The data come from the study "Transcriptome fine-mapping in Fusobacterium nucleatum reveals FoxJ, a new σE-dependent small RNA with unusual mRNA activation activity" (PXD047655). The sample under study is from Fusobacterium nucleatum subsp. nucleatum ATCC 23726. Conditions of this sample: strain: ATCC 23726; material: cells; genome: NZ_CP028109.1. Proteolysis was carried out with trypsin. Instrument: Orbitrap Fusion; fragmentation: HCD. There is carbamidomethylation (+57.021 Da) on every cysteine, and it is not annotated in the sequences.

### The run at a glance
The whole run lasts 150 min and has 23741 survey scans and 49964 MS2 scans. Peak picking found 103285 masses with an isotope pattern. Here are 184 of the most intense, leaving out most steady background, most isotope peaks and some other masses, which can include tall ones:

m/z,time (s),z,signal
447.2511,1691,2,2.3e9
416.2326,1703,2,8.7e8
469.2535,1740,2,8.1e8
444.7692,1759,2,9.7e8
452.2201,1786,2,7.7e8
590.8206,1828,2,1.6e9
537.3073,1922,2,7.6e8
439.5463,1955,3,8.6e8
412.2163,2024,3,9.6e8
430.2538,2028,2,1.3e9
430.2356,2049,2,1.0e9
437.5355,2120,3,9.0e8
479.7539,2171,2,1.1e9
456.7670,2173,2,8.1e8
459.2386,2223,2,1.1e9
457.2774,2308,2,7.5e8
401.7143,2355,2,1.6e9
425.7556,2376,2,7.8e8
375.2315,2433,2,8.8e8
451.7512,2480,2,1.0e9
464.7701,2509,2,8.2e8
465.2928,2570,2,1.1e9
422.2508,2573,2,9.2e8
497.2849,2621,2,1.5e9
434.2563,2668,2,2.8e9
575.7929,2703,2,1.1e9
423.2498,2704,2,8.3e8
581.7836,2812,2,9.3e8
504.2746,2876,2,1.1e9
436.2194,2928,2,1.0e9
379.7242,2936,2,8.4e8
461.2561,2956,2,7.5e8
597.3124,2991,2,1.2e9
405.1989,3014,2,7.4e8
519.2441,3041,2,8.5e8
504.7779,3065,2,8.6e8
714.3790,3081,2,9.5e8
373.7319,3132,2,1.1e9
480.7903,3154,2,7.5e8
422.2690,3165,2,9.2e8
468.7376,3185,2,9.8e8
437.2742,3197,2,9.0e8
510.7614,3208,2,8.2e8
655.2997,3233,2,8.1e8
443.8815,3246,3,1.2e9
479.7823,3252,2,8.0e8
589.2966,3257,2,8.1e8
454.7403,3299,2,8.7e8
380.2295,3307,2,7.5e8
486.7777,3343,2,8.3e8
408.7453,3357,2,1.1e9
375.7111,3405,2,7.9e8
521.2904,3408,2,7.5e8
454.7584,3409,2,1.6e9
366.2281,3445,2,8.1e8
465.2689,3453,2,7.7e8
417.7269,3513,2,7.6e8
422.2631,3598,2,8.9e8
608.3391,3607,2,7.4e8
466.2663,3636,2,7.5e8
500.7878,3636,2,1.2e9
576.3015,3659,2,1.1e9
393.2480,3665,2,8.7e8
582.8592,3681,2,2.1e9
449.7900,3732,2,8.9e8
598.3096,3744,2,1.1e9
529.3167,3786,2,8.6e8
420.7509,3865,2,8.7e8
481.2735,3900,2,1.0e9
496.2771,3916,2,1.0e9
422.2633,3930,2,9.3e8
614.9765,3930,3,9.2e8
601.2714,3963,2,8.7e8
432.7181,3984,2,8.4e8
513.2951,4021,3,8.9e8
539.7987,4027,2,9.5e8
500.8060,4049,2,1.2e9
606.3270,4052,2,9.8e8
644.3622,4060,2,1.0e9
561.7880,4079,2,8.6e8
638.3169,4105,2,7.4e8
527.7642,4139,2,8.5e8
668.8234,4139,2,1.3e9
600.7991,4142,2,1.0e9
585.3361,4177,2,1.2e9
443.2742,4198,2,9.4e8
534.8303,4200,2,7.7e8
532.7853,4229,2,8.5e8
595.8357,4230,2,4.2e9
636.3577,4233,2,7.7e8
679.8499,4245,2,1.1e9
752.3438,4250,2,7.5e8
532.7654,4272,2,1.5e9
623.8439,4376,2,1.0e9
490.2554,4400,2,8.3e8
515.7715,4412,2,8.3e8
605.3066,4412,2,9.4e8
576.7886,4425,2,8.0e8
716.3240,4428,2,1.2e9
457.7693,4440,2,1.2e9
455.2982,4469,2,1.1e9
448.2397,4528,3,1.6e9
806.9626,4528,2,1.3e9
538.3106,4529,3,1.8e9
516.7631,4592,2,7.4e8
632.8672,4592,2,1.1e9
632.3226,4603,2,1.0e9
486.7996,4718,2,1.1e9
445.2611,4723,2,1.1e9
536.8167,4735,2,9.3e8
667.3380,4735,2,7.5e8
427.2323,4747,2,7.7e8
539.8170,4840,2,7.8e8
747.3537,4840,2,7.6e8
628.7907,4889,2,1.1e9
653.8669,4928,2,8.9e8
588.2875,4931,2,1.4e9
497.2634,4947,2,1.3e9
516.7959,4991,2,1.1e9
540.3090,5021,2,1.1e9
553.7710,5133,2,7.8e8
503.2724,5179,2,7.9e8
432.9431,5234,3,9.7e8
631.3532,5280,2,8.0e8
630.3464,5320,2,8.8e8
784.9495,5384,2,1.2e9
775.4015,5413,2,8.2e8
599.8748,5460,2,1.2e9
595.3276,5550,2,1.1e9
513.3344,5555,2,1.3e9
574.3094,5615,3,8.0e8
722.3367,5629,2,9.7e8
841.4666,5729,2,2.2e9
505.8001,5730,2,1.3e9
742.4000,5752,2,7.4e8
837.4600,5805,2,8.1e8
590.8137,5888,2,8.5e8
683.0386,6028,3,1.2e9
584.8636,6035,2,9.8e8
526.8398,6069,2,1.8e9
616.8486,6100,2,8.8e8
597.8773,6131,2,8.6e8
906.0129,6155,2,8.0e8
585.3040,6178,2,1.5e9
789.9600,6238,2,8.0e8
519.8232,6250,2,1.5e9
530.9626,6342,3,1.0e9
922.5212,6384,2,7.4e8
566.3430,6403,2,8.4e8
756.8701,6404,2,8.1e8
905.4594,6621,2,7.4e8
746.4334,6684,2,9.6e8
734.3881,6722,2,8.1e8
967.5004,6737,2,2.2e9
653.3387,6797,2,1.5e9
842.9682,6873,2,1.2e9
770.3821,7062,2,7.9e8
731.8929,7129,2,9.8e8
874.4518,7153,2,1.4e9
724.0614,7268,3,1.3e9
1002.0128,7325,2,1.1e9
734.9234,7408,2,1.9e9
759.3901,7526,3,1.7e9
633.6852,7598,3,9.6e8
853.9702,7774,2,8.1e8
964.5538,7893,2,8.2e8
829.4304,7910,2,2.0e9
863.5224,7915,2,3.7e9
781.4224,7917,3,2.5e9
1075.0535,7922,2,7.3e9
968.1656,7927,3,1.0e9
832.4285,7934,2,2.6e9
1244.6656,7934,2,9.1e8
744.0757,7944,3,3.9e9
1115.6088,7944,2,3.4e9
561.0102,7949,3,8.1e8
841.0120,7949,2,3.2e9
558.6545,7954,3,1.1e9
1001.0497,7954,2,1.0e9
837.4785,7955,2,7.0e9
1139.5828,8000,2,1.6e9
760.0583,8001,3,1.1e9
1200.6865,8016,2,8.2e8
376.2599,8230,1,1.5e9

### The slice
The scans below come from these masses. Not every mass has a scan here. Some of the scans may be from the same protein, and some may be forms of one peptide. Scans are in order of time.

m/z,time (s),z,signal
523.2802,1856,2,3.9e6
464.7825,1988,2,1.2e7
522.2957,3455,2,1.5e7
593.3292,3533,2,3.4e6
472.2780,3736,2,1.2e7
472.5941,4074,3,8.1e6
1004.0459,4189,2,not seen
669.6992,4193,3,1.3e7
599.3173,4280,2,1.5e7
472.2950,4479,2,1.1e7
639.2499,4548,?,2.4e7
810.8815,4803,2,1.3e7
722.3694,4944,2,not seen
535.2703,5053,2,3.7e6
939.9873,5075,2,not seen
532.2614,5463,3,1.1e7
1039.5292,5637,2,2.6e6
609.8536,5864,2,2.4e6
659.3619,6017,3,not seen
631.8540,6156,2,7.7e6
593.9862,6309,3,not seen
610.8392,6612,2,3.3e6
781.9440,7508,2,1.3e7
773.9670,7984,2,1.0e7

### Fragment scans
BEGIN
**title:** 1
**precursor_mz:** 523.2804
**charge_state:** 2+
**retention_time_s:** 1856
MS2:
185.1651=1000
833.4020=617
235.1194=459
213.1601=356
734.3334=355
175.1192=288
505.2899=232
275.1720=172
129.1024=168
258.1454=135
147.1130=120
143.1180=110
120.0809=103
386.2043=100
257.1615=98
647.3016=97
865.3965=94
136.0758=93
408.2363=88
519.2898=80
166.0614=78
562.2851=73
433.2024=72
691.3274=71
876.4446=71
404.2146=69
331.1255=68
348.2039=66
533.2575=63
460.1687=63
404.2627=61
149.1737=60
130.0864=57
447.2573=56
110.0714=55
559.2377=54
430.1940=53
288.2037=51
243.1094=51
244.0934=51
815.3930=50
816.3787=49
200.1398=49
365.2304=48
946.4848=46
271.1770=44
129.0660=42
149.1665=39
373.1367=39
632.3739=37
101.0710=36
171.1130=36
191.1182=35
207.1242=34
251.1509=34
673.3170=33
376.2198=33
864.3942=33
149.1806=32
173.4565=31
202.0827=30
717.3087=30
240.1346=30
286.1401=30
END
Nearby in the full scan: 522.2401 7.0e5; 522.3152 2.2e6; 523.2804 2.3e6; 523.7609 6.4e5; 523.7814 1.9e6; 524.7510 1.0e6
Fragment assignments: Q immonium at 101.0710 | y1-H2O at 129.1024 | y1-NH3 at 130.0864 | y1 at 147.1130 | a2 at 185.1651 | internal SN at 202.0827 | b2 at 213.1601 | internal NE at 244.0934 | y2-H2O at 257.1615 | y2-NH3 at 258.1454 | y2 at 275.1720 | internal SNE at 331.1255 | internal NEE at 373.1367 | y3-H2O at 386.2043 | y3 at 404.2146 | internal VSNE at 430.1940 | internal SNEE at 460.1687 | y4 at 533.2575 | y5 at 647.3016 | y6-NH3 at 717.3087 | y6 at 734.3334 | y7-H2O at 815.3930 | y7-NH3 at 816.3787 | y7 at 833.4020 | y8 at 946.4848
Suggested sequence: VIVSNEEQK
Est. probability: 99%
Source protein: Peptidase, U32 family (HMPREF0397_1788, D5RF03)

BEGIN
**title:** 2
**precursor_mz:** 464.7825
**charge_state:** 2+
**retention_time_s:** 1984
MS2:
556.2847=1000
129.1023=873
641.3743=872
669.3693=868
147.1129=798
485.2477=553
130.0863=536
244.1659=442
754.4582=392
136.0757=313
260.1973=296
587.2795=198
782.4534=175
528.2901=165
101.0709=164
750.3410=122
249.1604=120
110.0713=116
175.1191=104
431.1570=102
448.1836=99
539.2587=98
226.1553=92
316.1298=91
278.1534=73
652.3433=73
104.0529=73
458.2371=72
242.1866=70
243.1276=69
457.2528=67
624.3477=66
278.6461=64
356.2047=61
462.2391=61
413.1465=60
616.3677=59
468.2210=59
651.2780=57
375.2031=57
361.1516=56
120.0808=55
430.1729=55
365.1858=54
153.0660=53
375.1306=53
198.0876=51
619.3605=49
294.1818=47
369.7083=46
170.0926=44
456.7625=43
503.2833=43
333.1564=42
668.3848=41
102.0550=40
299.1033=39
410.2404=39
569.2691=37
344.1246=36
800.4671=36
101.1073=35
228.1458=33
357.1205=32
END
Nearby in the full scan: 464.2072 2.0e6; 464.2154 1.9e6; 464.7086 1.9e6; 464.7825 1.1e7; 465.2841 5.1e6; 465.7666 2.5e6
Fragment assignments: Q immonium at 101.0709 | K immonium at 101.1073 | E immonium at 102.0550 | y1-H2O at 129.1023 | y1-NH3 at 130.0863 | y1 at 147.1129 | b2 at 228.1458 | y2-H2O at 242.1866 | b4²⁺ at 243.1276 | y2 at 260.1973 | b5²⁺ at 278.6461 | b3 at 356.2047 | a4 at 457.2528 | b4-NH3 at 468.2210 | b4 at 485.2477 | a5 at 528.2901 | b5-NH3 at 539.2587 | b5 at 556.2847 | a6 at 641.3743 | b6-NH3 at 652.3433 | b6 at 669.3693 | a7 at 754.4582 | b7 at 782.4534
Suggested sequence: RAQEAILK
Est. probability: 99%
Source protein: ABC transporter, ATP-binding protein (rbsA, D5RDK3)

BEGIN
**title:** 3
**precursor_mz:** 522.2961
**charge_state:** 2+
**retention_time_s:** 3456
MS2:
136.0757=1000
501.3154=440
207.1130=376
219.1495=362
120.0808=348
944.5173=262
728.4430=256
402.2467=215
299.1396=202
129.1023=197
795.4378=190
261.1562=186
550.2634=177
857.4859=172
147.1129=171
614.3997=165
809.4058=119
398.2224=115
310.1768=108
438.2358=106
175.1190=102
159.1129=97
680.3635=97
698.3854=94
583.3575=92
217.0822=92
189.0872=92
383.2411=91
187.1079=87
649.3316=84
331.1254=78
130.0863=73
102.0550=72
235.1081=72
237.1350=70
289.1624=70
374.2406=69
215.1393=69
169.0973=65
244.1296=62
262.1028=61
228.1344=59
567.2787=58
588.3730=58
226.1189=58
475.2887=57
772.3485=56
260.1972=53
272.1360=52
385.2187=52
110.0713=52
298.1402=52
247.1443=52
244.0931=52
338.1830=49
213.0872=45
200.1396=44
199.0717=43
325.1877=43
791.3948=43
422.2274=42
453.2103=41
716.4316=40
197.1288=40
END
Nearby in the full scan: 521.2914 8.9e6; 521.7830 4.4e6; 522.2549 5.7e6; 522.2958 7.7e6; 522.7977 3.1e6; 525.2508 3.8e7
Fragment assignments: E immonium at 102.0550 | a2 at 159.1129 | b2-H2O at 169.0973 | y1 at 175.1190 | b2 at 187.1079 | y2-NH3 at 272.1360 | y2 at 289.1624 | b3-H2O at 298.1402 | internal SEN at 331.1254 | y3-NH3 at 385.2187 | y3 at 402.2467 | y4 at 501.3154 | y5 at 614.3997 | y6 at 728.4430 | y7 at 857.4859 | y8 at 944.5173
Suggested sequence: VSENIVLNR
Est. probability: 99%
Source protein: ABC transporter, ATP-binding protein (rbsA, D5RDK3)
Likely interfering peptide: AYELEGAYK/2 at m/z 522.26, with y1 at 147.1129 | b2 at 235.1081 | y2 at 310.1768 | y4 at 438.2358 | y5 at 567.2787 | y6 at 680.3635 | y7 at 809.4058

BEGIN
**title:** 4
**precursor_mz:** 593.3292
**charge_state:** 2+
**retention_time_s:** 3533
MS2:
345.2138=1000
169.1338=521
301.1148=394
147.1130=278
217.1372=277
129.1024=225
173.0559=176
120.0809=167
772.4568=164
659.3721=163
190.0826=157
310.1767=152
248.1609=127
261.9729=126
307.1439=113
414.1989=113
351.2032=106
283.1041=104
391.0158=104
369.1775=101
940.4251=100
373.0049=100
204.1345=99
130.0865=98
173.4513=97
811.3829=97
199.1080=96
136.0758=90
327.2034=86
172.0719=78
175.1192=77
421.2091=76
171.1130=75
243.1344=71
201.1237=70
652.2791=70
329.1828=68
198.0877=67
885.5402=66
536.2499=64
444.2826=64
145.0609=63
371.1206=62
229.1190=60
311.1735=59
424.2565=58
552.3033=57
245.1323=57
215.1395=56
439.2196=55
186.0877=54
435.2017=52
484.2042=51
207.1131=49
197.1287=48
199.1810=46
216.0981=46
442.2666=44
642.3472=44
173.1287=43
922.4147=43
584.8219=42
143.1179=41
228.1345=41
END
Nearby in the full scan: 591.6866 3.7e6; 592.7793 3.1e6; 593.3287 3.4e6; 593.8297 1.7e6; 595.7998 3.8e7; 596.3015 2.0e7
Fragment assignments: y1-H2O at 129.1024 | y1-NH3 at 130.0865 | a2 at 145.0609 | y1 at 147.1130 | internal VP-CO at 169.1338 | internal PT-CO at 171.1130 | b2 at 173.0559 | internal TV-CO at 173.1287 | internal GQ at 186.0877 | internal VP at 197.1287 | internal NT-H2O at 198.0877 | internal PT at 199.1080 | internal TV at 201.1237 | internal NT at 216.0981 | internal IN at 228.1345 | y2 at 248.1609 | b3-H2O at 283.1041 | b3 at 301.1148 | internal INT-H2O at 311.1735 | y3-H2O at 327.2034 | internal INT at 329.1828 | y3 at 345.2138 | b4 at 414.1989 | internal LINT at 442.2666 | y4 at 444.2826 | y6-NH3 at 642.3472 | y6 at 659.3721 | y7 at 772.4568 | y8 at 885.5402
Suggested sequence: DGQLINTVPTK
Est. probability: 99%
Source protein: ABC transporter, ATP-binding protein (rbsA, D5RDK3)
Likely interfering peptide: LMEGSDLEYK/2 at m/z 592.78, with b2 at 245.1323 | y2 at 310.1767 | y3 at 439.2196 | y4 at 552.3033 | y7 at 811.3829 | y8 at 940.4251

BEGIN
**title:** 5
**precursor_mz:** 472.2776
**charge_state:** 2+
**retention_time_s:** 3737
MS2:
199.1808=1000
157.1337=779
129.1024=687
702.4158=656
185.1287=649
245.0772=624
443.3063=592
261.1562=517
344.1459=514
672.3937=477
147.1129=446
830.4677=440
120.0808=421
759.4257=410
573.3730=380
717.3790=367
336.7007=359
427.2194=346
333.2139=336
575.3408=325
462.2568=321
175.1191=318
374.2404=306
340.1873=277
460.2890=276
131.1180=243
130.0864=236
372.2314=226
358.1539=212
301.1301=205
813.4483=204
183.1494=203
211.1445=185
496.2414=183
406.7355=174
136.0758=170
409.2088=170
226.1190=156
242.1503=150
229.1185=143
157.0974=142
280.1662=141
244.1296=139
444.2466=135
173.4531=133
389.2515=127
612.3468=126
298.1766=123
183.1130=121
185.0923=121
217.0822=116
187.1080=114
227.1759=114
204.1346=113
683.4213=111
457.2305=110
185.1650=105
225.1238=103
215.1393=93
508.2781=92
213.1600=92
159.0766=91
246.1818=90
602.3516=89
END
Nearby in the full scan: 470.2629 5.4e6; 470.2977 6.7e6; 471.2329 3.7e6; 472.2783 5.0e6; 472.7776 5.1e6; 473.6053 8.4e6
Fragment assignments: y1-H2O at 129.1024 | y1-NH3 at 130.0864 | y1 at 147.1129 | a2 at 157.1337 | b2 at 185.1287 | y2 at 246.1818 | internal SPL-H2O at 280.1662 | internal SPL at 298.1766 | y3 at 333.2139 | y6²⁺ at 336.7007 | internal PLE at 340.1873 | internal SPLE at 427.2194 | y4-H2O at 444.2466 | y4 at 462.2568 | y5 at 575.3408 | y6 at 672.3937 | y7 at 759.4257 | y8 at 830.4677
Suggested sequence: LASPLESVK
Est. probability: 99%
Source protein: Uncharacterized protein (HMPREF0397_0939, D5RCK4)
Likely interfering peptide: IQELALTR/2 at m/z 472.28, with y1 at 175.1191 | b2 at 242.1503 | y3 at 389.2515 | y4 at 460.2890 | y5 at 573.3730 | y6 at 702.4158

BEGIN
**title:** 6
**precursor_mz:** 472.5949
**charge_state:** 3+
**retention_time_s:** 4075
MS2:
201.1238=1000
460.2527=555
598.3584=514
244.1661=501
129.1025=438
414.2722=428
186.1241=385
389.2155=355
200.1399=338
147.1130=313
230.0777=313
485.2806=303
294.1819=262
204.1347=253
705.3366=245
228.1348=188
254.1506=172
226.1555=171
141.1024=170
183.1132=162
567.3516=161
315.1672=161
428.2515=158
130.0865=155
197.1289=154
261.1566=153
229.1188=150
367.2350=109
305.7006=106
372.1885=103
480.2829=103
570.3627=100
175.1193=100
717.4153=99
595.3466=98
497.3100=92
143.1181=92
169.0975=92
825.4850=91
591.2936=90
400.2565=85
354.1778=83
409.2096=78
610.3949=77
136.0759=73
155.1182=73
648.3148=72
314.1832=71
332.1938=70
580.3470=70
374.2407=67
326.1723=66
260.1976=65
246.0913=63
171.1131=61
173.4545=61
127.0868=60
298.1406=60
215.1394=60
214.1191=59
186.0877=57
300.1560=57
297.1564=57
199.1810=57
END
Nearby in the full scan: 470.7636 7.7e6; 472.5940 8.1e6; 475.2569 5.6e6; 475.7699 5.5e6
Fragment assignments: y1-H2O at 129.1025 | y1-NH3 at 130.0865 | y1 at 147.1130 | b2-NH3 at 169.0975 | b2 at 186.1241 | y2 at 204.1347 | internal GLG at 228.1348 | internal GGM at 246.0913 | b3-H2O at 297.1564 | b3-NH3 at 298.1406 | internal GEI at 300.1560 | y3-H2O at 314.1832 | b3 at 315.1672 | y3 at 332.1938 | y4-NH3 at 372.1885 | y4 at 389.2155 | a4 at 400.2565 | b4 at 428.2515 | y5 at 460.2527 | a6 at 570.3627 | b6-H2O at 580.3470 | y6 at 591.2936 | b6 at 598.3584 | y7 at 648.3148 | y8 at 705.3366 | b9 at 825.4850
Suggested sequence: KGEILGLGGMAGQGK
Est. probability: 98%
Source protein: ABC transporter, ATP-binding protein (rbsA, D5RDK3)

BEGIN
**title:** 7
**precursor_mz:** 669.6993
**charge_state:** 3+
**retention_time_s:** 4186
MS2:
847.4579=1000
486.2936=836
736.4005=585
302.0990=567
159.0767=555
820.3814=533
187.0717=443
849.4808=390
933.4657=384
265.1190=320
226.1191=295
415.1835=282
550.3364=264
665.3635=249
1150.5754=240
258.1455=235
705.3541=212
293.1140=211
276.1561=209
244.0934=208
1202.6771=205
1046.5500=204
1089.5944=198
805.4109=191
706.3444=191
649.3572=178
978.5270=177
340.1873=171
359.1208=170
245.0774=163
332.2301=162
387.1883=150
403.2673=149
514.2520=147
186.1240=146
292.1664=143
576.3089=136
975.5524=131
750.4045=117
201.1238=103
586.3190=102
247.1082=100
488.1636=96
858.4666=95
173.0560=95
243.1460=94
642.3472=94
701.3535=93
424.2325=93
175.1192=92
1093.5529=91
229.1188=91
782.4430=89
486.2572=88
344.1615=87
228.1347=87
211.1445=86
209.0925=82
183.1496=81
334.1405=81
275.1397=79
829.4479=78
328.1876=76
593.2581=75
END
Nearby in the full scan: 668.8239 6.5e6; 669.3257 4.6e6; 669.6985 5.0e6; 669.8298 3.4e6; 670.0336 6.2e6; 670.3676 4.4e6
Fragment assignments: y2-H2O at 258.1455 | b2-NH3 at 275.1397 | y2 at 276.1561 | b2 at 292.1664 | internal GED at 302.0990 | internal DLV at 328.1876 | internal PLE at 340.1873 | internal GEDL at 415.1835 | y7²⁺ at 424.2325 | y4 at 486.2936 | b5 at 593.2581 | y5 at 649.3572 | internal PTYPLE at 701.3535 | b6 at 706.3444 | y6 at 750.4045 | b7 at 805.4109 | y7-H2O at 829.4479 | y7 at 847.4579 | y15²⁺ at 858.4666 | y8 at 975.5524 | y9 at 1089.5944 | y10 at 1202.6771
Suggested sequence: YKGEDLVLNKPTYPLEK
Est. probability: 99%
Source protein: ABC transporter, ATP-binding protein (rbsA, D5RDK3)
Likely interfering peptide: DAGDELADFAGKK/2 at m/z 668.82, with b2 at 187.0717 | b3 at 244.0934 | y3 at 332.2301 | b4 at 359.1208 | y4 at 403.2673 | b5 at 488.1636 | y5 at 550.3364 | y6 at 665.3635 | y7 at 736.4005 | y8 at 849.4808 | y9 at 978.5270 | y10 at 1093.5529 | y11 at 1150.5754

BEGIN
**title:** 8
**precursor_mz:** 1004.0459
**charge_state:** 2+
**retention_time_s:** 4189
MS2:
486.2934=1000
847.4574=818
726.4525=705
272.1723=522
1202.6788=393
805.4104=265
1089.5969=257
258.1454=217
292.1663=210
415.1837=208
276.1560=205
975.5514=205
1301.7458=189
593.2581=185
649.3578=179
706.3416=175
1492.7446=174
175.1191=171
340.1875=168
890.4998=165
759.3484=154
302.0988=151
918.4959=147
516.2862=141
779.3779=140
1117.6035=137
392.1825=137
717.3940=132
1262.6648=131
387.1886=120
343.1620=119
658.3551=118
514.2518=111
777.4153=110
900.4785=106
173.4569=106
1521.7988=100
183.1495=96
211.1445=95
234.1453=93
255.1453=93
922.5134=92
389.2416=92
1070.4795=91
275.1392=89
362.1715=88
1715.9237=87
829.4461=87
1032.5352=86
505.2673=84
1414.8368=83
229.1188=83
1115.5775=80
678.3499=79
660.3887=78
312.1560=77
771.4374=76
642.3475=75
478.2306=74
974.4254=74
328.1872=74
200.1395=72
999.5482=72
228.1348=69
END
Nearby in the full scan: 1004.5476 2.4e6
Same neutral mass as scan 7, at another charge and at about the same time. Recurring here: that scan's b7, y2, y4, y5, y7, y8, y9 and y10.
Fragment assignments: internal PL-CO at 183.1495 | internal LN-CO at 200.1395 | internal PL at 211.1445 | internal LN at 228.1348 | internal DL at 229.1188 | y2-H2O at 258.1454 | b2-NH3 at 275.1392 | y2 at 276.1560 | b2 at 292.1663 | internal GED at 302.0988 | internal DLV at 328.1872 | internal PLE at 340.1875 | internal PTY at 362.1715 | y3 at 389.2416 | internal GEDL at 415.1837 | b4 at 478.2306 | y4 at 486.2934 | b5 at 593.2581 | y5 at 649.3578 | a6 at 678.3499 | b6 at 706.3416 | a7 at 777.4153 | b7 at 805.4104 | y7-H2O at 829.4461 | y7 at 847.4574 | a8 at 890.4998 | b8-H2O at 900.4785 | b8 at 918.4959 | y16²⁺ at 922.5134 | y8 at 975.5514 | b9 at 1032.5352 | y9 at 1089.5969 | y10 at 1202.6788 | y11 at 1301.7458 | y12 at 1414.8368 | b13 at 1521.7988 | y15 at 1715.9237
Suggested sequence: YKGEDLVLNKPTYPLEK
Est. probability: 99%
Source protein: ABC transporter, ATP-binding protein (rbsA, D5RDK3)

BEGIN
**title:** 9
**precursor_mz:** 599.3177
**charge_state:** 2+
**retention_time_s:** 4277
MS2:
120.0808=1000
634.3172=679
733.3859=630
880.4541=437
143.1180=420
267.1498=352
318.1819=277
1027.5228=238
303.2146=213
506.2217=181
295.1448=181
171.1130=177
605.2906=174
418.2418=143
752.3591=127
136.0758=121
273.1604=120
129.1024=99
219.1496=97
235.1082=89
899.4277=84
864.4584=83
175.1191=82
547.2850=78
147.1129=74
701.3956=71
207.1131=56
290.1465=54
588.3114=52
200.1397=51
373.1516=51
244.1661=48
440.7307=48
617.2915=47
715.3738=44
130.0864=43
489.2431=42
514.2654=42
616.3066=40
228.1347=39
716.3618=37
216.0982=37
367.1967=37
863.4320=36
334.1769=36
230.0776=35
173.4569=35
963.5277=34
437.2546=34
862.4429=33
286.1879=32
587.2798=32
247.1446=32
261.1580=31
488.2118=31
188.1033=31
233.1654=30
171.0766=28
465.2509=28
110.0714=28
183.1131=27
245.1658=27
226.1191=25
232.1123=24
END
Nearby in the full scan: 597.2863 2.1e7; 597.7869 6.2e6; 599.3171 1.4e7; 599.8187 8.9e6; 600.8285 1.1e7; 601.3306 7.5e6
Fragment assignments: F immonium at 120.0808 | y1-H2O at 129.1024 | y1-NH3 at 130.0864 | a2 at 143.1180 | y1 at 147.1129 | b2 at 171.1130 | internal FV-CO at 219.1496 | internal IF-CO at 233.1654 | internal FV at 247.1446 | internal IF at 261.1580 | internal FF-CO at 267.1498 | y2-NH3 at 286.1879 | internal FF at 295.1448 | y2 at 303.2146 | b3 at 318.1819 | internal FVS at 334.1769 | y6²⁺ at 367.1967 | y3 at 418.2418 | a4 at 437.2546 | y7²⁺ at 440.7307 | b4 at 465.2509 | internal SEDR at 488.2118 | y8²⁺ at 514.2654 | y4 at 547.2850 | y5-H2O at 616.3066 | y5-NH3 at 617.2915 | y5 at 634.3172 | y6-H2O at 715.3738 | y6-NH3 at 716.3618 | y6 at 733.3859 | y7-H2O at 862.4429 | y7-NH3 at 863.4320 | y7 at 880.4541 | y8 at 1027.5228
Suggested sequence: GIFFVSEDRK
Est. probability: 99%
Source protein: ABC transporter, ATP-binding protein (rbsA, D5RDK3)

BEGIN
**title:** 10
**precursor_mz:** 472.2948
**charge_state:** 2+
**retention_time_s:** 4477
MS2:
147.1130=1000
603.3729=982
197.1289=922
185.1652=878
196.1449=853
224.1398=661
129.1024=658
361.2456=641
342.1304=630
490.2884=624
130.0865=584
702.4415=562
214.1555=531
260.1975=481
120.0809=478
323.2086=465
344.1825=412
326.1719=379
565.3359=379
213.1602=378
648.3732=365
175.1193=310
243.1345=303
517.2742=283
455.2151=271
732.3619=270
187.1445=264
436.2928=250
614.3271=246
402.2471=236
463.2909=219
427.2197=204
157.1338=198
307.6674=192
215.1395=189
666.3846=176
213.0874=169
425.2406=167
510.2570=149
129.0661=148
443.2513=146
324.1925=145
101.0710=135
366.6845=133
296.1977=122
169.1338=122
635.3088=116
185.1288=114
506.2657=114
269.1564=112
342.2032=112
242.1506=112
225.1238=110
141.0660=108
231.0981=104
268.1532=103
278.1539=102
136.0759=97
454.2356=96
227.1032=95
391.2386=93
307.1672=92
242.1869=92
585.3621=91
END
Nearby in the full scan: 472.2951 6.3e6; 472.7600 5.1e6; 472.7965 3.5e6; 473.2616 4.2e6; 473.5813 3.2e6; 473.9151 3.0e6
Fragment assignments: a1 at 101.0710 | y1-H2O at 129.1024 | y1-NH3 at 130.0865 | y1 at 147.1130 | internal LV-CO at 185.1652 | internal TL-CO at 187.1445 | internal TL-H2O at 197.1289 | internal ET-H2O at 213.0874 | internal LV at 213.1602 | a2 at 214.1555 | internal TL at 215.1395 | b2-H2O at 224.1398 | b2-NH3 at 225.1238 | internal ET at 231.0981 | b2 at 242.1506 | y2-H2O at 242.1869 | internal LE at 243.1345 | y2 at 260.1975 | b3-H2O at 323.2086 | b3-NH3 at 324.1925 | internal LET-H2O at 326.1719 | internal VLE at 342.2032 | internal LET at 344.1825 | y3 at 361.2456 | b4-H2O at 436.2928 | internal VLET at 443.2513 | precursor-H2O²⁺ at 463.2909 | y4 at 490.2884 | b5-H2O at 565.3359 | y5-H2O at 585.3621 | y5 at 603.3729 | b6-H2O at 666.3846 | y6 at 702.4415
Suggested sequence: QLVLETLK
Est. probability: 99%
Source protein: ABC transporter, ATP-binding protein (rbsA, D5RDK3)

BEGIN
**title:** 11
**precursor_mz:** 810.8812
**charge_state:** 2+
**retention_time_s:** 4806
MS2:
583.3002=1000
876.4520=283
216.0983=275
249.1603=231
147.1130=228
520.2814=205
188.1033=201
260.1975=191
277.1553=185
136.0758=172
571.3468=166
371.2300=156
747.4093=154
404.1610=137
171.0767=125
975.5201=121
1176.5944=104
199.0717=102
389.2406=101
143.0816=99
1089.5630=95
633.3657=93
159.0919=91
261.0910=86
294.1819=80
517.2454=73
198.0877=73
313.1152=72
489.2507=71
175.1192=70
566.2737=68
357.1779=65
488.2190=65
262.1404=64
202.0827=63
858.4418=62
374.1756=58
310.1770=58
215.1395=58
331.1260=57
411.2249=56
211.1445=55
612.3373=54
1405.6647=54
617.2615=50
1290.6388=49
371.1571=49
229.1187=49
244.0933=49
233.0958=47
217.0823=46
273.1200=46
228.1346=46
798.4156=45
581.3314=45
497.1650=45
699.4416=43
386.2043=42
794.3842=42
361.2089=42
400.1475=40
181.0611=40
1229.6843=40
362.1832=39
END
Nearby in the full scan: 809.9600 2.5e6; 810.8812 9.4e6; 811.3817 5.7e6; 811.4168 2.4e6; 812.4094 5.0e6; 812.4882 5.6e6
Fragment assignments: y1 at 147.1130 | a2 at 188.1033 | b2-H2O at 198.0877 | b2-NH3 at 199.0717 | b2 at 216.0983 | y2 at 260.1975 | b3-H2O at 313.1152 | b3 at 331.1260 | internal ENL at 357.1779 | y3-H2O at 371.2300 | internal LME at 374.1756 | y3 at 389.2406 | internal ENLM at 488.2190 | y4 at 520.2814 | y5 at 633.3657 | y6 at 747.4093 | y7-H2O at 858.4418 | y7 at 876.4520 | y8 at 975.5201 | y9 at 1089.5630 | y10 at 1176.5944 | y11 at 1290.6388 | y12 at 1405.6647
Suggested sequence: NTDNSNVENLMEIK
Est. probability: 99%
Source protein: ABC transporter, ATP-binding protein (rbsA, D5RDK3)

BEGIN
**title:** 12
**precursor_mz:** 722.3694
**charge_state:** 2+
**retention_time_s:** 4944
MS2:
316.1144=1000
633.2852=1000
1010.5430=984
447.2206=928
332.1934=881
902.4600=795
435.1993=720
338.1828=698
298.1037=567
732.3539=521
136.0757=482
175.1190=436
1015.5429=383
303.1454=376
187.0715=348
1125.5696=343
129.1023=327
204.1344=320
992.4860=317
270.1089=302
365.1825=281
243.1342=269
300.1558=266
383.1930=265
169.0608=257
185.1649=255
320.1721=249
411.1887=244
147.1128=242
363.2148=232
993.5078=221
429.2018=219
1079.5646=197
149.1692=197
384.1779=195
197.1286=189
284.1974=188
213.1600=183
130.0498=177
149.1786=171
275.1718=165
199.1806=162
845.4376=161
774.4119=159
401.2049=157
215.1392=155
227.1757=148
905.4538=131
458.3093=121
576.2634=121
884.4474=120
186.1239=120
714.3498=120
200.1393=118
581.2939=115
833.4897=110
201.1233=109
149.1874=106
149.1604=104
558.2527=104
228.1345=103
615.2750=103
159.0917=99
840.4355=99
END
Fragment assignments: y1-H2O at 129.1023 | y1 at 147.1128 | b2-H2O at 169.0608 | internal LV-CO at 185.1649 | y2-H2O at 186.1239 | b2 at 187.0715 | internal IL-CO at 199.1806 | y2 at 204.1344 | internal LV at 213.1600 | internal EI-CO at 215.1392 | internal IL at 227.1757 | internal EI at 243.1342 | y3 at 275.1718 | internal ILG at 284.1974 | b3-H2O at 298.1037 | internal GEI at 300.1558 | b3 at 316.1144 | y4 at 332.1934 | a4 at 401.2049 | b4-H2O at 411.1887 | b4 at 429.2018 | y5 at 447.2206 | y6-H2O at 558.2527 | y6 at 576.2634 | b6-H2O at 581.2939 | y7-H2O at 615.2750 | y7 at 633.2852 | y8-H2O at 714.3498 | y8 at 732.3539 | y9 at 845.4376 | y10-H2O at 884.4474 | y10 at 902.4600 | y11 at 1015.5429
Suggested sequence: EGEILGLVGEN[+0.9840]GAGK
Est. probability: 99%
Source protein: ABC transporter, ATP-binding protein (rbsA, D5RDK3)

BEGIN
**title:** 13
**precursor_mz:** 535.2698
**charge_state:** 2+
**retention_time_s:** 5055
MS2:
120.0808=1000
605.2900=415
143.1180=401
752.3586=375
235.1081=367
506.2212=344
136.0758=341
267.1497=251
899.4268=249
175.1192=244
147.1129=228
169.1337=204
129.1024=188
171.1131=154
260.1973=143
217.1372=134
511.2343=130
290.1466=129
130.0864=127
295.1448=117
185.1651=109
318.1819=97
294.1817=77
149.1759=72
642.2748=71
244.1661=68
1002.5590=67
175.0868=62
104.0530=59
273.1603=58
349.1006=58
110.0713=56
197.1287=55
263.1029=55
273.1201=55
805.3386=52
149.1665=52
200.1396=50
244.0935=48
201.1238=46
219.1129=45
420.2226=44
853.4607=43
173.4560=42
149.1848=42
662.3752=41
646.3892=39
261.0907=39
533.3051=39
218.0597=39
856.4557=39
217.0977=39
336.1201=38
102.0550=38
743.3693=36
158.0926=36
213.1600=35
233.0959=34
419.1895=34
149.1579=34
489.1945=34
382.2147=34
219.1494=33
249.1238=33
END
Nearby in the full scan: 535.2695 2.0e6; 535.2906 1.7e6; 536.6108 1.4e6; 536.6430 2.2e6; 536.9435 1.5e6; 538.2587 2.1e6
Compared with scan 9, this peptide measures about 128.10 Da lighter. Shared peaks include that scan's b2 and b3. Shifted by that mass: that scan's y2 to 175.1192 (y1 here), y3 to 290.1466 (y2 here), y4 to 419.1895 (y3 here), y5 to 506.2212 (y4 here), y6 to 605.2900 (y5 here).
Fragment assignments: E immonium at 102.0550 | F immonium at 120.0808 | a2 at 143.1180 | y1-NH3 at 158.0926 | b2 at 171.1131 | y1 at 175.1192 | internal FF-CO at 267.1497 | y2-NH3 at 273.1201 | y2 at 290.1466 | internal FF at 295.1448 | b3 at 318.1819 | y3 at 419.1895 | y4-NH3 at 489.1945 | y4 at 506.2212 | y5 at 605.2900 | y6 at 752.3586 | y7 at 899.4268
Suggested sequence: GIFFVSEDR
Est. probability: 99%
Source protein: ABC transporter, ATP-binding protein (rbsA, D5RDK3)

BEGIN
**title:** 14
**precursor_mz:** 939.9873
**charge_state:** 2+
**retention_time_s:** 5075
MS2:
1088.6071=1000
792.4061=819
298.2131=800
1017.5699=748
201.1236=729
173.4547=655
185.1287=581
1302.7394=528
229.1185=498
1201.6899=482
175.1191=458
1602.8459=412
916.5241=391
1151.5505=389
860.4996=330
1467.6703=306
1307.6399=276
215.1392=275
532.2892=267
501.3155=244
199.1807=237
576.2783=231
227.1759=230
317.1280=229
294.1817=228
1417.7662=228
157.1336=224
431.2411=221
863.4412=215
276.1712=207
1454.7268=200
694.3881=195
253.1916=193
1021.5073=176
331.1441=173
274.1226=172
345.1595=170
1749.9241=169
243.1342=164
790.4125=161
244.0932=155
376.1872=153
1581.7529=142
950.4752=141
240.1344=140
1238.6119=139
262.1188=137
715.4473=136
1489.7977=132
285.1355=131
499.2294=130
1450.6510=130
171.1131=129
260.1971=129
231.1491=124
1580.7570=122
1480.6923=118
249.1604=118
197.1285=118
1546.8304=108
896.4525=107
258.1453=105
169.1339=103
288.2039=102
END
Fragment assignments: a2 at 157.1336 | b2 at 185.1287 | y2-H2O at 276.1712 | y2 at 294.1817 | b3 at 298.2131 | internal CGV at 317.1280 | internal ICG at 331.1441 | y3 at 431.2411 | internal PYTH at 499.2294 | y4 at 532.2892 | y10²⁺ at 576.2783 | y6 at 792.4061 | y7 at 863.4412 | y8 at 950.4752 | y10 at 1151.5505 | y12 at 1307.6399 | y13-NH3 at 1450.6510 | y13 at 1467.6703 | y14 at 1580.7570 | y14 13C at 1581.7529
Suggested sequence: LAIICGVSNSAPYTHFK selected as M+1
Est. probability: 99%
Source protein: Transcriptional regulator, TetR family (HMPREF0397_0169, D5RAD4)

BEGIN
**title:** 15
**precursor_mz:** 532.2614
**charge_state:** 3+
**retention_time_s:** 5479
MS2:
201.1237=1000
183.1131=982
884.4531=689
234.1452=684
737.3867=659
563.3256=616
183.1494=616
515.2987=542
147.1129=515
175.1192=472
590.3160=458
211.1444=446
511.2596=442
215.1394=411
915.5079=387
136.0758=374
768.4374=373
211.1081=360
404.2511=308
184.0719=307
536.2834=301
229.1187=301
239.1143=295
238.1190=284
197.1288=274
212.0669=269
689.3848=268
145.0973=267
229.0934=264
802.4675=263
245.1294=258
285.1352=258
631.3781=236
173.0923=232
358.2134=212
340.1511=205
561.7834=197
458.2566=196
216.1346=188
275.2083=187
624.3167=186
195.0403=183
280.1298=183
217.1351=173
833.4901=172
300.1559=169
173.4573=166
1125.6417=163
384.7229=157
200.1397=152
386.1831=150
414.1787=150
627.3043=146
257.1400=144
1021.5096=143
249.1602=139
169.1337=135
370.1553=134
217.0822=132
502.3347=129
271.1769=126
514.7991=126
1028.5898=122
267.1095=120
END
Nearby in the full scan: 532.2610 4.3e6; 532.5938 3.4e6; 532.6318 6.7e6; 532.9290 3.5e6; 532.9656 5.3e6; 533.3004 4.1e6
Fragment assignments: y1 at 147.1129 | b2-NH3 at 212.0669 | y2-H2O at 216.1346 | b2 at 229.0934 | y2 at 234.1452 | internal EGI at 300.1559 | internal MTH at 370.1553 | internal THF at 386.1831 | y4 at 404.2511 | y9²⁺ at 511.2596 | y10²⁺ at 561.7834 | y6 at 590.3160 | y11²⁺ at 627.3043 | y7 at 737.3867 | y8 at 884.4531 | y9 at 1021.5096
Suggested sequence: NNLMTHFFGEGISK
Est. probability: 99%
Source protein: ABC transporter, ATP-binding protein (rbsA, D5RDK3)

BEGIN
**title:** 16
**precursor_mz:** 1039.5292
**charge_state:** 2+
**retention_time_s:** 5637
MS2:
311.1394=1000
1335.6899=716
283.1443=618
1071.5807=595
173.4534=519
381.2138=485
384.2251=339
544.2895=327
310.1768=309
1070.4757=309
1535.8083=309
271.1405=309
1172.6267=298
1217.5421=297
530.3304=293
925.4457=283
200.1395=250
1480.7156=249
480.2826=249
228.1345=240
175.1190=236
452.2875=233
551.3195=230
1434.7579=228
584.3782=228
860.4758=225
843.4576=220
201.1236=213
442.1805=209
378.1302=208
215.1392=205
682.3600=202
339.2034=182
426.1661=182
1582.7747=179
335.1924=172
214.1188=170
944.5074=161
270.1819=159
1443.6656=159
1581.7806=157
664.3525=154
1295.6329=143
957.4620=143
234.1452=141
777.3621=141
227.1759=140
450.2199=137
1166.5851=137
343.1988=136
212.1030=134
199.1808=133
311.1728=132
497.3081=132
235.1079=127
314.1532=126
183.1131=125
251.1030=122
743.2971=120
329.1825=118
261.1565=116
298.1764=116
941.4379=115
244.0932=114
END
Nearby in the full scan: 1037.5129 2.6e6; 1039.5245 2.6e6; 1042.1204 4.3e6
Fragment assignments: b3 at 270.1819 | internal GVN at 271.1405 | y2 at 310.1768 | internal NLT-H2O at 311.1728 | internal NLT at 329.1825 | y3 at 381.2138 | b4 at 384.2251 | y4 at 480.2826 | b5 at 497.3081 | y5 at 551.3195 | y6 at 682.3600 | y8 at 925.4457 | y10 at 1166.5851 | y11 at 1295.6329 | y13 at 1480.7156
Suggested sequence: LGVNLTGQEQINEMAVAYK
Est. probability: 99%
Source protein: ABC transporter, ATP-binding protein (rbsA, D5RDK3)
Likely interfering peptide: FYMVTVYTPNSKDELLR/2 at m/z 1038.53, with y1 at 175.1190 | b2 at 311.1394 | b3 at 442.1805 | y4 at 530.3304 | y9 at 1071.5807 | y10 at 1172.6267 | y11 at 1335.6899 | y12 at 1434.7579 | y13 at 1535.8083

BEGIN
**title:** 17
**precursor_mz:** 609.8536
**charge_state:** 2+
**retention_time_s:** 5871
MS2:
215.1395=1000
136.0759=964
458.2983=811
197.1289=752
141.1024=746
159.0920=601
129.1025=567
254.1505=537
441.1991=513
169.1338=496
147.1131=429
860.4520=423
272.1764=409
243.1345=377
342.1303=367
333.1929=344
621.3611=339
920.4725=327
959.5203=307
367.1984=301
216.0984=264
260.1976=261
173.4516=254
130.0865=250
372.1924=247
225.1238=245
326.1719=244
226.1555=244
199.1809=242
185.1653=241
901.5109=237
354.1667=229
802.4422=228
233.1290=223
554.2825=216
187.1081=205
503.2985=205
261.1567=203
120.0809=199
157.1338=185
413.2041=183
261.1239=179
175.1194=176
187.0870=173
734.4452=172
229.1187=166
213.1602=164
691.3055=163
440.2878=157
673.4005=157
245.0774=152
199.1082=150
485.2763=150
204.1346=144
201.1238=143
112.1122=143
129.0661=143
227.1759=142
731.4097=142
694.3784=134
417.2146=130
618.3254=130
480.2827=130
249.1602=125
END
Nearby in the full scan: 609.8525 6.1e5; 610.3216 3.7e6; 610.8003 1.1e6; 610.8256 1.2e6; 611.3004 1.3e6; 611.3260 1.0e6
Fragment assignments: y1-H2O at 129.1025 | y1-NH3 at 130.0865 | Y immonium at 136.0759 | y1 at 147.1131 | a2 at 215.1395 | b2-H2O at 225.1238 | b2 at 243.1345 | y2 at 260.1976 | b3-H2O at 354.1667 | y4-H2O at 440.2878 | y4 at 458.2983 | y5 at 621.3611 | y6 at 734.4452
Suggested sequence: EIELLYPTLK
Est. probability: 99%
Source protein: Peptidase, U32 family (HMPREF0397_1788, D5RF03)

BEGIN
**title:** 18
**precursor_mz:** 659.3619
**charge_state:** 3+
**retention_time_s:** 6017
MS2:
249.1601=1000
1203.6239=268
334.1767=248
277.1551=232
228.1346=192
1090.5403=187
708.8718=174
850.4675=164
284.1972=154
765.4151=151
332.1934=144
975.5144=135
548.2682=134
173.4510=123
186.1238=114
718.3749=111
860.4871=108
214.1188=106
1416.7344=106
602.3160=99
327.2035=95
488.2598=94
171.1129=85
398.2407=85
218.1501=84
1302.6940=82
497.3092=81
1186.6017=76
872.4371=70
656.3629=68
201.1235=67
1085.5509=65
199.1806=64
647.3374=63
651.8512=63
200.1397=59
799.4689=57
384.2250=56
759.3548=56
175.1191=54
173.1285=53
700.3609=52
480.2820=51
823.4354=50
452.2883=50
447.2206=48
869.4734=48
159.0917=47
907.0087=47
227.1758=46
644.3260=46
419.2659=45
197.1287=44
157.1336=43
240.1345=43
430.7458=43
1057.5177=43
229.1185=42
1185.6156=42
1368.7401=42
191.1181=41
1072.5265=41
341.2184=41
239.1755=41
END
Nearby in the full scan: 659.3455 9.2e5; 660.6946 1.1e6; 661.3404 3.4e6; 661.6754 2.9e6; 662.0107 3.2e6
Fragment assignments: internal LG at 171.1129 | internal NV-CO at 186.1238 | internal LI-CO at 199.1806 | y2-H2O at 200.1397 | y2-NH3 at 201.1235 | internal NV at 214.1188 | y2 at 218.1501 | internal LI at 227.1758 | internal IN at 228.1346 | internal ID at 229.1185 | a2 at 249.1601 | b2 at 277.1551 | internal LGL at 284.1972 | internal INV at 327.2035 | y3 at 332.1934 | b3 at 334.1767 | internal LIN at 341.2184 | internal GLIN at 398.2407 | y8²⁺ at 430.7458 | y4 at 447.2206 | y9²⁺ at 488.2598 | y5 at 548.2682 | y11²⁺ at 602.3160 | y6 at 647.3374 | y12²⁺ at 651.8512 | y7-H2O at 700.3609 | y13²⁺ at 708.8718 | y7 at 718.3749 | y14²⁺ at 765.4151 | y16²⁺ at 850.4675 | y8 at 860.4871 | y17²⁺ at 907.0087 | y9 at 975.5144 | y10-H2O at 1072.5265 | y10 at 1090.5403 | y11-H2O at 1185.6156 | y11-NH3 at 1186.6017 | y11 at 1203.6239 | y12 at 1302.6940 | y13 at 1416.7344
Suggested sequence: YLGLINVIDDK[+14.0157]AVTDNAK
Est. probability: 90%
Source protein: ABC transporter, ATP-binding protein (rbsA, D5RDK3)

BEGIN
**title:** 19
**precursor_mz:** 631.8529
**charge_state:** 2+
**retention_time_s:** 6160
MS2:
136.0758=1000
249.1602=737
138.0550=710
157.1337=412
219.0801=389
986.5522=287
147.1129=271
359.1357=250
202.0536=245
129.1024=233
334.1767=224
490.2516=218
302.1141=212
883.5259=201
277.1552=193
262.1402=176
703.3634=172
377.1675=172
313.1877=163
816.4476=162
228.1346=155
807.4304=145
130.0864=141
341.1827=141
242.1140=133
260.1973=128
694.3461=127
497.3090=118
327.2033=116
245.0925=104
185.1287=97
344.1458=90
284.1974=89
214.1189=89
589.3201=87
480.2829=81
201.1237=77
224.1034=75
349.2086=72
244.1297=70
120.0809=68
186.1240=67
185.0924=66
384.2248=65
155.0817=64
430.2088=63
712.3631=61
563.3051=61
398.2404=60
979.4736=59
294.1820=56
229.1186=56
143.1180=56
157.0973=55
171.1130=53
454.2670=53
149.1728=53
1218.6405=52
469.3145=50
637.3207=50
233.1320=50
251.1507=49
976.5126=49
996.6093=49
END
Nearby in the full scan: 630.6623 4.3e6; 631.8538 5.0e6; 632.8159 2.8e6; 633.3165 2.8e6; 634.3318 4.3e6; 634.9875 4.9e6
Against scan 18, the neutral mass is about 713.37 Da lighter. The peaks in common include that scan's b2 and b3. Shifted by that mass: scan 18's y8 to 147.1129 (y1 here), y9 to 262.1402 (y2 here), y10 to 377.1675 (y3 here), y11 to 490.2516 (y4 here), y12 to 589.3201 (y5 here).
Fragment assignments: y1-H2O at 129.1024 | y1-NH3 at 130.0864 | Y immonium at 136.0758 | y1 at 147.1129 | y2-H2O at 244.1297 | a2 at 249.1602 | y2 at 262.1402 | b2 at 277.1552 | internal LGL at 284.1974 | internal INV at 327.2033 | b3 at 334.1767 | internal IDD at 344.1458 | y3 at 377.1675 | internal GLIN at 398.2404 | y4 at 490.2516 | y5 at 589.3201 | y6 at 703.3634 | y7 at 816.4476 | y9 at 986.5522
Suggested sequence: YLGLINVIDDK
Est. probability: 99%
Source protein: ABC transporter, ATP-binding protein (rbsA, D5RDK3)

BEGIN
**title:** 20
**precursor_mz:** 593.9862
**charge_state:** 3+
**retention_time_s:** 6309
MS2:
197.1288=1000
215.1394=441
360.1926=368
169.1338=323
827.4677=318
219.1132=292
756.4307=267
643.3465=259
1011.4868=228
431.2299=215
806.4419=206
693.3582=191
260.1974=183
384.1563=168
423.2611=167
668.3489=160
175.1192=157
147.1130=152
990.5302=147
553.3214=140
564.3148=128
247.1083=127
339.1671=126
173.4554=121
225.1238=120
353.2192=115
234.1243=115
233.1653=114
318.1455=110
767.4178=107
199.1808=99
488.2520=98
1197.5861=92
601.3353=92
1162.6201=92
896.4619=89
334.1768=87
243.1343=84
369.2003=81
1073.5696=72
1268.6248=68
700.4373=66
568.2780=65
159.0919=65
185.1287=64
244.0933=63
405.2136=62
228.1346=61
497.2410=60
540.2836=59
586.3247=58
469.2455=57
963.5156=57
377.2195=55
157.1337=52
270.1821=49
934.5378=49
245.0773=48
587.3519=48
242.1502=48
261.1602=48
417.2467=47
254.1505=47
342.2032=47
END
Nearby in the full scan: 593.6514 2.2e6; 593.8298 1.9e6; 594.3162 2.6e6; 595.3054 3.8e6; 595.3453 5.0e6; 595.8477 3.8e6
Fragment assignments: y1 at 175.1192 | a2 at 215.1394 | b2-H2O at 225.1238 | b2 at 243.1343 | b3-H2O at 339.1671 | y3 at 417.2467 | y4 at 564.3148 | y5 at 693.3582 | y6 at 806.4419 | y7 at 934.5378 | y9 at 1162.6201
Suggested sequence: EINFLNNKLEFLER selected as M+1
Est. probability: 98%
Source protein: Uncharacterized protein (HMPREF0397_0939, D5RCK4)

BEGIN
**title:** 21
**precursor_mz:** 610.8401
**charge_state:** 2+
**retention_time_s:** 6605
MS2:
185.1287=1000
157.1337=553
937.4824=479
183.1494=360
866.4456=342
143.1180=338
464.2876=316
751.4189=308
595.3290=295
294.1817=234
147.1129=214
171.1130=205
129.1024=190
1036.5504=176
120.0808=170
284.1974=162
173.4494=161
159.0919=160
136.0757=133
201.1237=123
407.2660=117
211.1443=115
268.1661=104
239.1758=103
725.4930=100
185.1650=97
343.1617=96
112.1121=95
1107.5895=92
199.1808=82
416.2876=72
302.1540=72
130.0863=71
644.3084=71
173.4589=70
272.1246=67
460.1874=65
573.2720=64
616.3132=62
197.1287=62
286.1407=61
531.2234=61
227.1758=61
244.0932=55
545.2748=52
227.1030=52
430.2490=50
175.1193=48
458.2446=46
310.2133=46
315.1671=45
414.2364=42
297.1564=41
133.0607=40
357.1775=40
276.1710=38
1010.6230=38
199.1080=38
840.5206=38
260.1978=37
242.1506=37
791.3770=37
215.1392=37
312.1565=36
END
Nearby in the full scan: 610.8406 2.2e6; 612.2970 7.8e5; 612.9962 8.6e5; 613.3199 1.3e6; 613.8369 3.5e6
Fragment assignments: F immonium at 120.0808 | y1-H2O at 129.1024 | y1-NH3 at 130.0863 | internal AV-CO at 143.1180 | y1 at 147.1129 | a2 at 157.1337 | internal AV at 171.1130 | b2 at 185.1287 | internal AVA at 242.1506 | internal AN[+0.9840]G at 244.0932 | internal N[+0.9840]GV at 272.1246 | y2-H2O at 276.1710 | b3 at 284.1974 | internal VAN[+0.9840] at 286.1407 | y2 at 294.1817 | internal MGL at 302.1540 | internal VAN[+0.9840]G at 343.1617 | internal AVAN[+0.9840] at 357.1775 | y3 at 407.2660 | y4 at 464.2876 | y5 at 595.3290 | y7 at 751.4189 | y8 at 866.4456 | y9 at 937.4824 | y10 at 1036.5504 | y11 at 1107.5895
Suggested sequence: IAVAN[+0.9840]GVMGLFK
Est. probability: 99%
Source protein: ABC transporter, ATP-binding protein (rbsA, D5RDK3)

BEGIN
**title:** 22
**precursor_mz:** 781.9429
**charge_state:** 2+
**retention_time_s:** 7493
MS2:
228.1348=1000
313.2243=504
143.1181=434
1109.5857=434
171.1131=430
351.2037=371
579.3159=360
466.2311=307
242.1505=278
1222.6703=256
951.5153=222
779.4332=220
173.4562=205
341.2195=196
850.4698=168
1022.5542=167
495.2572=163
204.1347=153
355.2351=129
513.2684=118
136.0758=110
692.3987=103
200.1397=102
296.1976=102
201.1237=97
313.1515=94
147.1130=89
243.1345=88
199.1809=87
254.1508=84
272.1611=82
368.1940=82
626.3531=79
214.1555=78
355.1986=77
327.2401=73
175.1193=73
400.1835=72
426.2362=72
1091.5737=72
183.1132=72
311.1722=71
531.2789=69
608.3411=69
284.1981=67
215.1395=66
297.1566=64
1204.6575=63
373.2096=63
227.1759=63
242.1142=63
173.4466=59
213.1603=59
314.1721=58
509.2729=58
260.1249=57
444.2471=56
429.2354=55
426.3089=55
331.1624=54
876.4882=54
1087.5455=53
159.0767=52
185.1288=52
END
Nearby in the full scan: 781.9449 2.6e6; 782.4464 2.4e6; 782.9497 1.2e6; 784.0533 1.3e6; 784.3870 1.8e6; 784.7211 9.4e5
Fragment assignments: a2 at 143.1181 | y1 at 147.1130 | internal SA at 159.0767 | b2 at 171.1131 | internal LS-H2O at 183.1132 | internal IL-CO at 199.1809 | a3 at 200.1397 | internal LS at 201.1237 | y2 at 204.1347 | internal IL at 227.1759 | b3 at 228.1348 | internal SAT-H2O at 242.1142 | internal AGI at 242.1505 | internal LSA-H2O at 254.1508 | internal SAT at 260.1249 | internal LSA at 272.1611 | internal GIL at 284.1981 | a4 at 313.2243 | internal SATA at 331.1624 | b4 at 341.2195 | y3 at 351.2037 | internal AGIL at 355.2351 | internal LSAT at 373.2096 | internal SILD at 429.2354 | y4 at 466.2311 | y5 at 579.3159 | y6 at 692.3987 | y7 at 779.4332 | y8 at 850.4698 | y9 at 951.5153 | y10 at 1022.5542 | y11-H2O at 1091.5737 | y11 at 1109.5857 | y12-H2O at 1204.6575 | y12 at 1222.6703
Suggested sequence: VAGILSATASILDFGK
Est. probability: 99%
Source protein: ABC transporter, ATP-binding protein (rbsA, D5RDK3)

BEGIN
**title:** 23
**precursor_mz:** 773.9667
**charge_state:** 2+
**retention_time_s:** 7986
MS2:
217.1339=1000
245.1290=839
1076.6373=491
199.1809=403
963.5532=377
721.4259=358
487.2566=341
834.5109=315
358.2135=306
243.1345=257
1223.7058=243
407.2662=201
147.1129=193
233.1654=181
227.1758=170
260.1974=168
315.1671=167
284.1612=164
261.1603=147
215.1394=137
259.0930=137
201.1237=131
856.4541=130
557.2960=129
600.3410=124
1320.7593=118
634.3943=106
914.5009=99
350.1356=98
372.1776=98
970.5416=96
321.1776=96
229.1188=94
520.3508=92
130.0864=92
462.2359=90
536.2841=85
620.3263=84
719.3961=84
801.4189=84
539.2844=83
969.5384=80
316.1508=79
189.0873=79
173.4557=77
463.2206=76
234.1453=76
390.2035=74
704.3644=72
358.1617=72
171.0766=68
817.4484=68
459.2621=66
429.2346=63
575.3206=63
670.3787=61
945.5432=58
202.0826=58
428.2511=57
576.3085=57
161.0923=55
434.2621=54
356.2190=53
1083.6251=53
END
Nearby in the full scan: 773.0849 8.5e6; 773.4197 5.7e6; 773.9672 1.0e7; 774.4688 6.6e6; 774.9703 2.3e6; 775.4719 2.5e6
Fragment assignments: y1-NH3 at 130.0864 | y1 at 147.1129 | a2 at 199.1809 | b2 at 227.1758 | y2 at 260.1974 | internal ISN at 315.1671 | internal LEI at 356.2190 | internal LPF at 358.2135 | internal FLE at 390.2035 | y3 at 407.2662 | internal ISNL at 428.2511 | internal SNLF at 462.2359 | internal PFLE at 487.2566 | y4 at 520.3508 | internal PFLEI at 600.3410 | y5 at 634.3943 | y6 at 721.4259 | y7 at 834.5109 | y8-H2O at 945.5432 | y8 at 963.5532 | y9 at 1076.6373 | y10 at 1223.7058 | y11 at 1320.7593
Suggested sequence: ILPFLEISNLFLK
Est. probability: 99%
Source protein: Uncharacterized protein (HMPREF0397_0939, D5RCK4)
Likely interfering peptide: STLEEVIFSDLIIHVADISSK/3 at m/z 772.75, with b2 at 189.0873 | y2 at 234.1453 | y3 at 321.1776 | y4 at 434.2621 | y6 at 620.3263 | y7 at 719.3961 | y8 at 856.4541 | y9 at 969.5384

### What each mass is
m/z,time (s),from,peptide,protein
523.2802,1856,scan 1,VIVSNEEQK,"Peptidase, U32 family (D5RF03)"
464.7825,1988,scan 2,RAQEAILK,rbsA
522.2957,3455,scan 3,VSENIVLNR,rbsA
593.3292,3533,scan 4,DGQLINTVPTK,rbsA
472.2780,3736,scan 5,LASPLESVK,Uncharacterized protein (D5RCK4)
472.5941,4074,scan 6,KGEILGLGGMAGQGK,rbsA
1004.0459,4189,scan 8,YKGEDLVLNKPTYPLEK,rbsA
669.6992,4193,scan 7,YKGEDLVLNKPTYPLEK,rbsA
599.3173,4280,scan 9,GIFFVSEDRK,rbsA
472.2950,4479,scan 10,QLVLETLK,rbsA
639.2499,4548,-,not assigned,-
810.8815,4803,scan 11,NTDNSNVENLMEIK,rbsA
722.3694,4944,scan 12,EGEILGLVGEN[+0.9840]GAGK,rbsA
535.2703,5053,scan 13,GIFFVSEDR,rbsA
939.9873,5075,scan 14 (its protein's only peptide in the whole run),LAIICGVSNSAPYTHFK selected as M+1,"Transcriptional regulator, TetR family (D5RAD4) (rests on one peptide)"
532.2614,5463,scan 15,NNLMTHFFGEGISK,rbsA
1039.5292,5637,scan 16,LGVNLTGQEQINEMAVAYK,rbsA
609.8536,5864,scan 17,EIELLYPTLK,"Peptidase, U32 family (D5RF03)"
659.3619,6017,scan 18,YLGLINVIDDK[+14.0157]AVTDNAK,rbsA
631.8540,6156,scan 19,YLGLINVIDDK,rbsA
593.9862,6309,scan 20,EINFLNNKLEFLER selected as M+1,Uncharacterized protein (D5RCK4)
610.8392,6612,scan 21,IAVAN[+0.9840]GVMGLFK,rbsA
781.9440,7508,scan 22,VAGILSATASILDFGK,rbsA
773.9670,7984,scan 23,ILPFLEISNLFLK,Uncharacterized protein (D5RCK4)

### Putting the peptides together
- Scans 1 and 17: 2 peptides of Peptidase, U32 family (HMPREF0397_1788, D5RF03). These scans cover residues 71-80 and 510-518 of its 720 residues.
- Scans 2, 3, 4, 6, 7, 8, 9, 10, 11, 12, 13, 15, 16, 18, 19, 21 and 22: 16 peptides of ABC transporter, ATP-binding protein (rbsA, D5RDK3). These scans cover residues 30-44, 102-110, 115-128, 137-163, 233-243, 267-280, 300-326, 333-359, 388-405, 461-468 and 503-518 of its 527 residues.
- Scans 5, 20 and 23: 3 peptides of Uncharacterized protein (HMPREF0397_0939, D5RCK4). These scans cover residues 141-154, 177-185 and 247-259 of its 418 residues.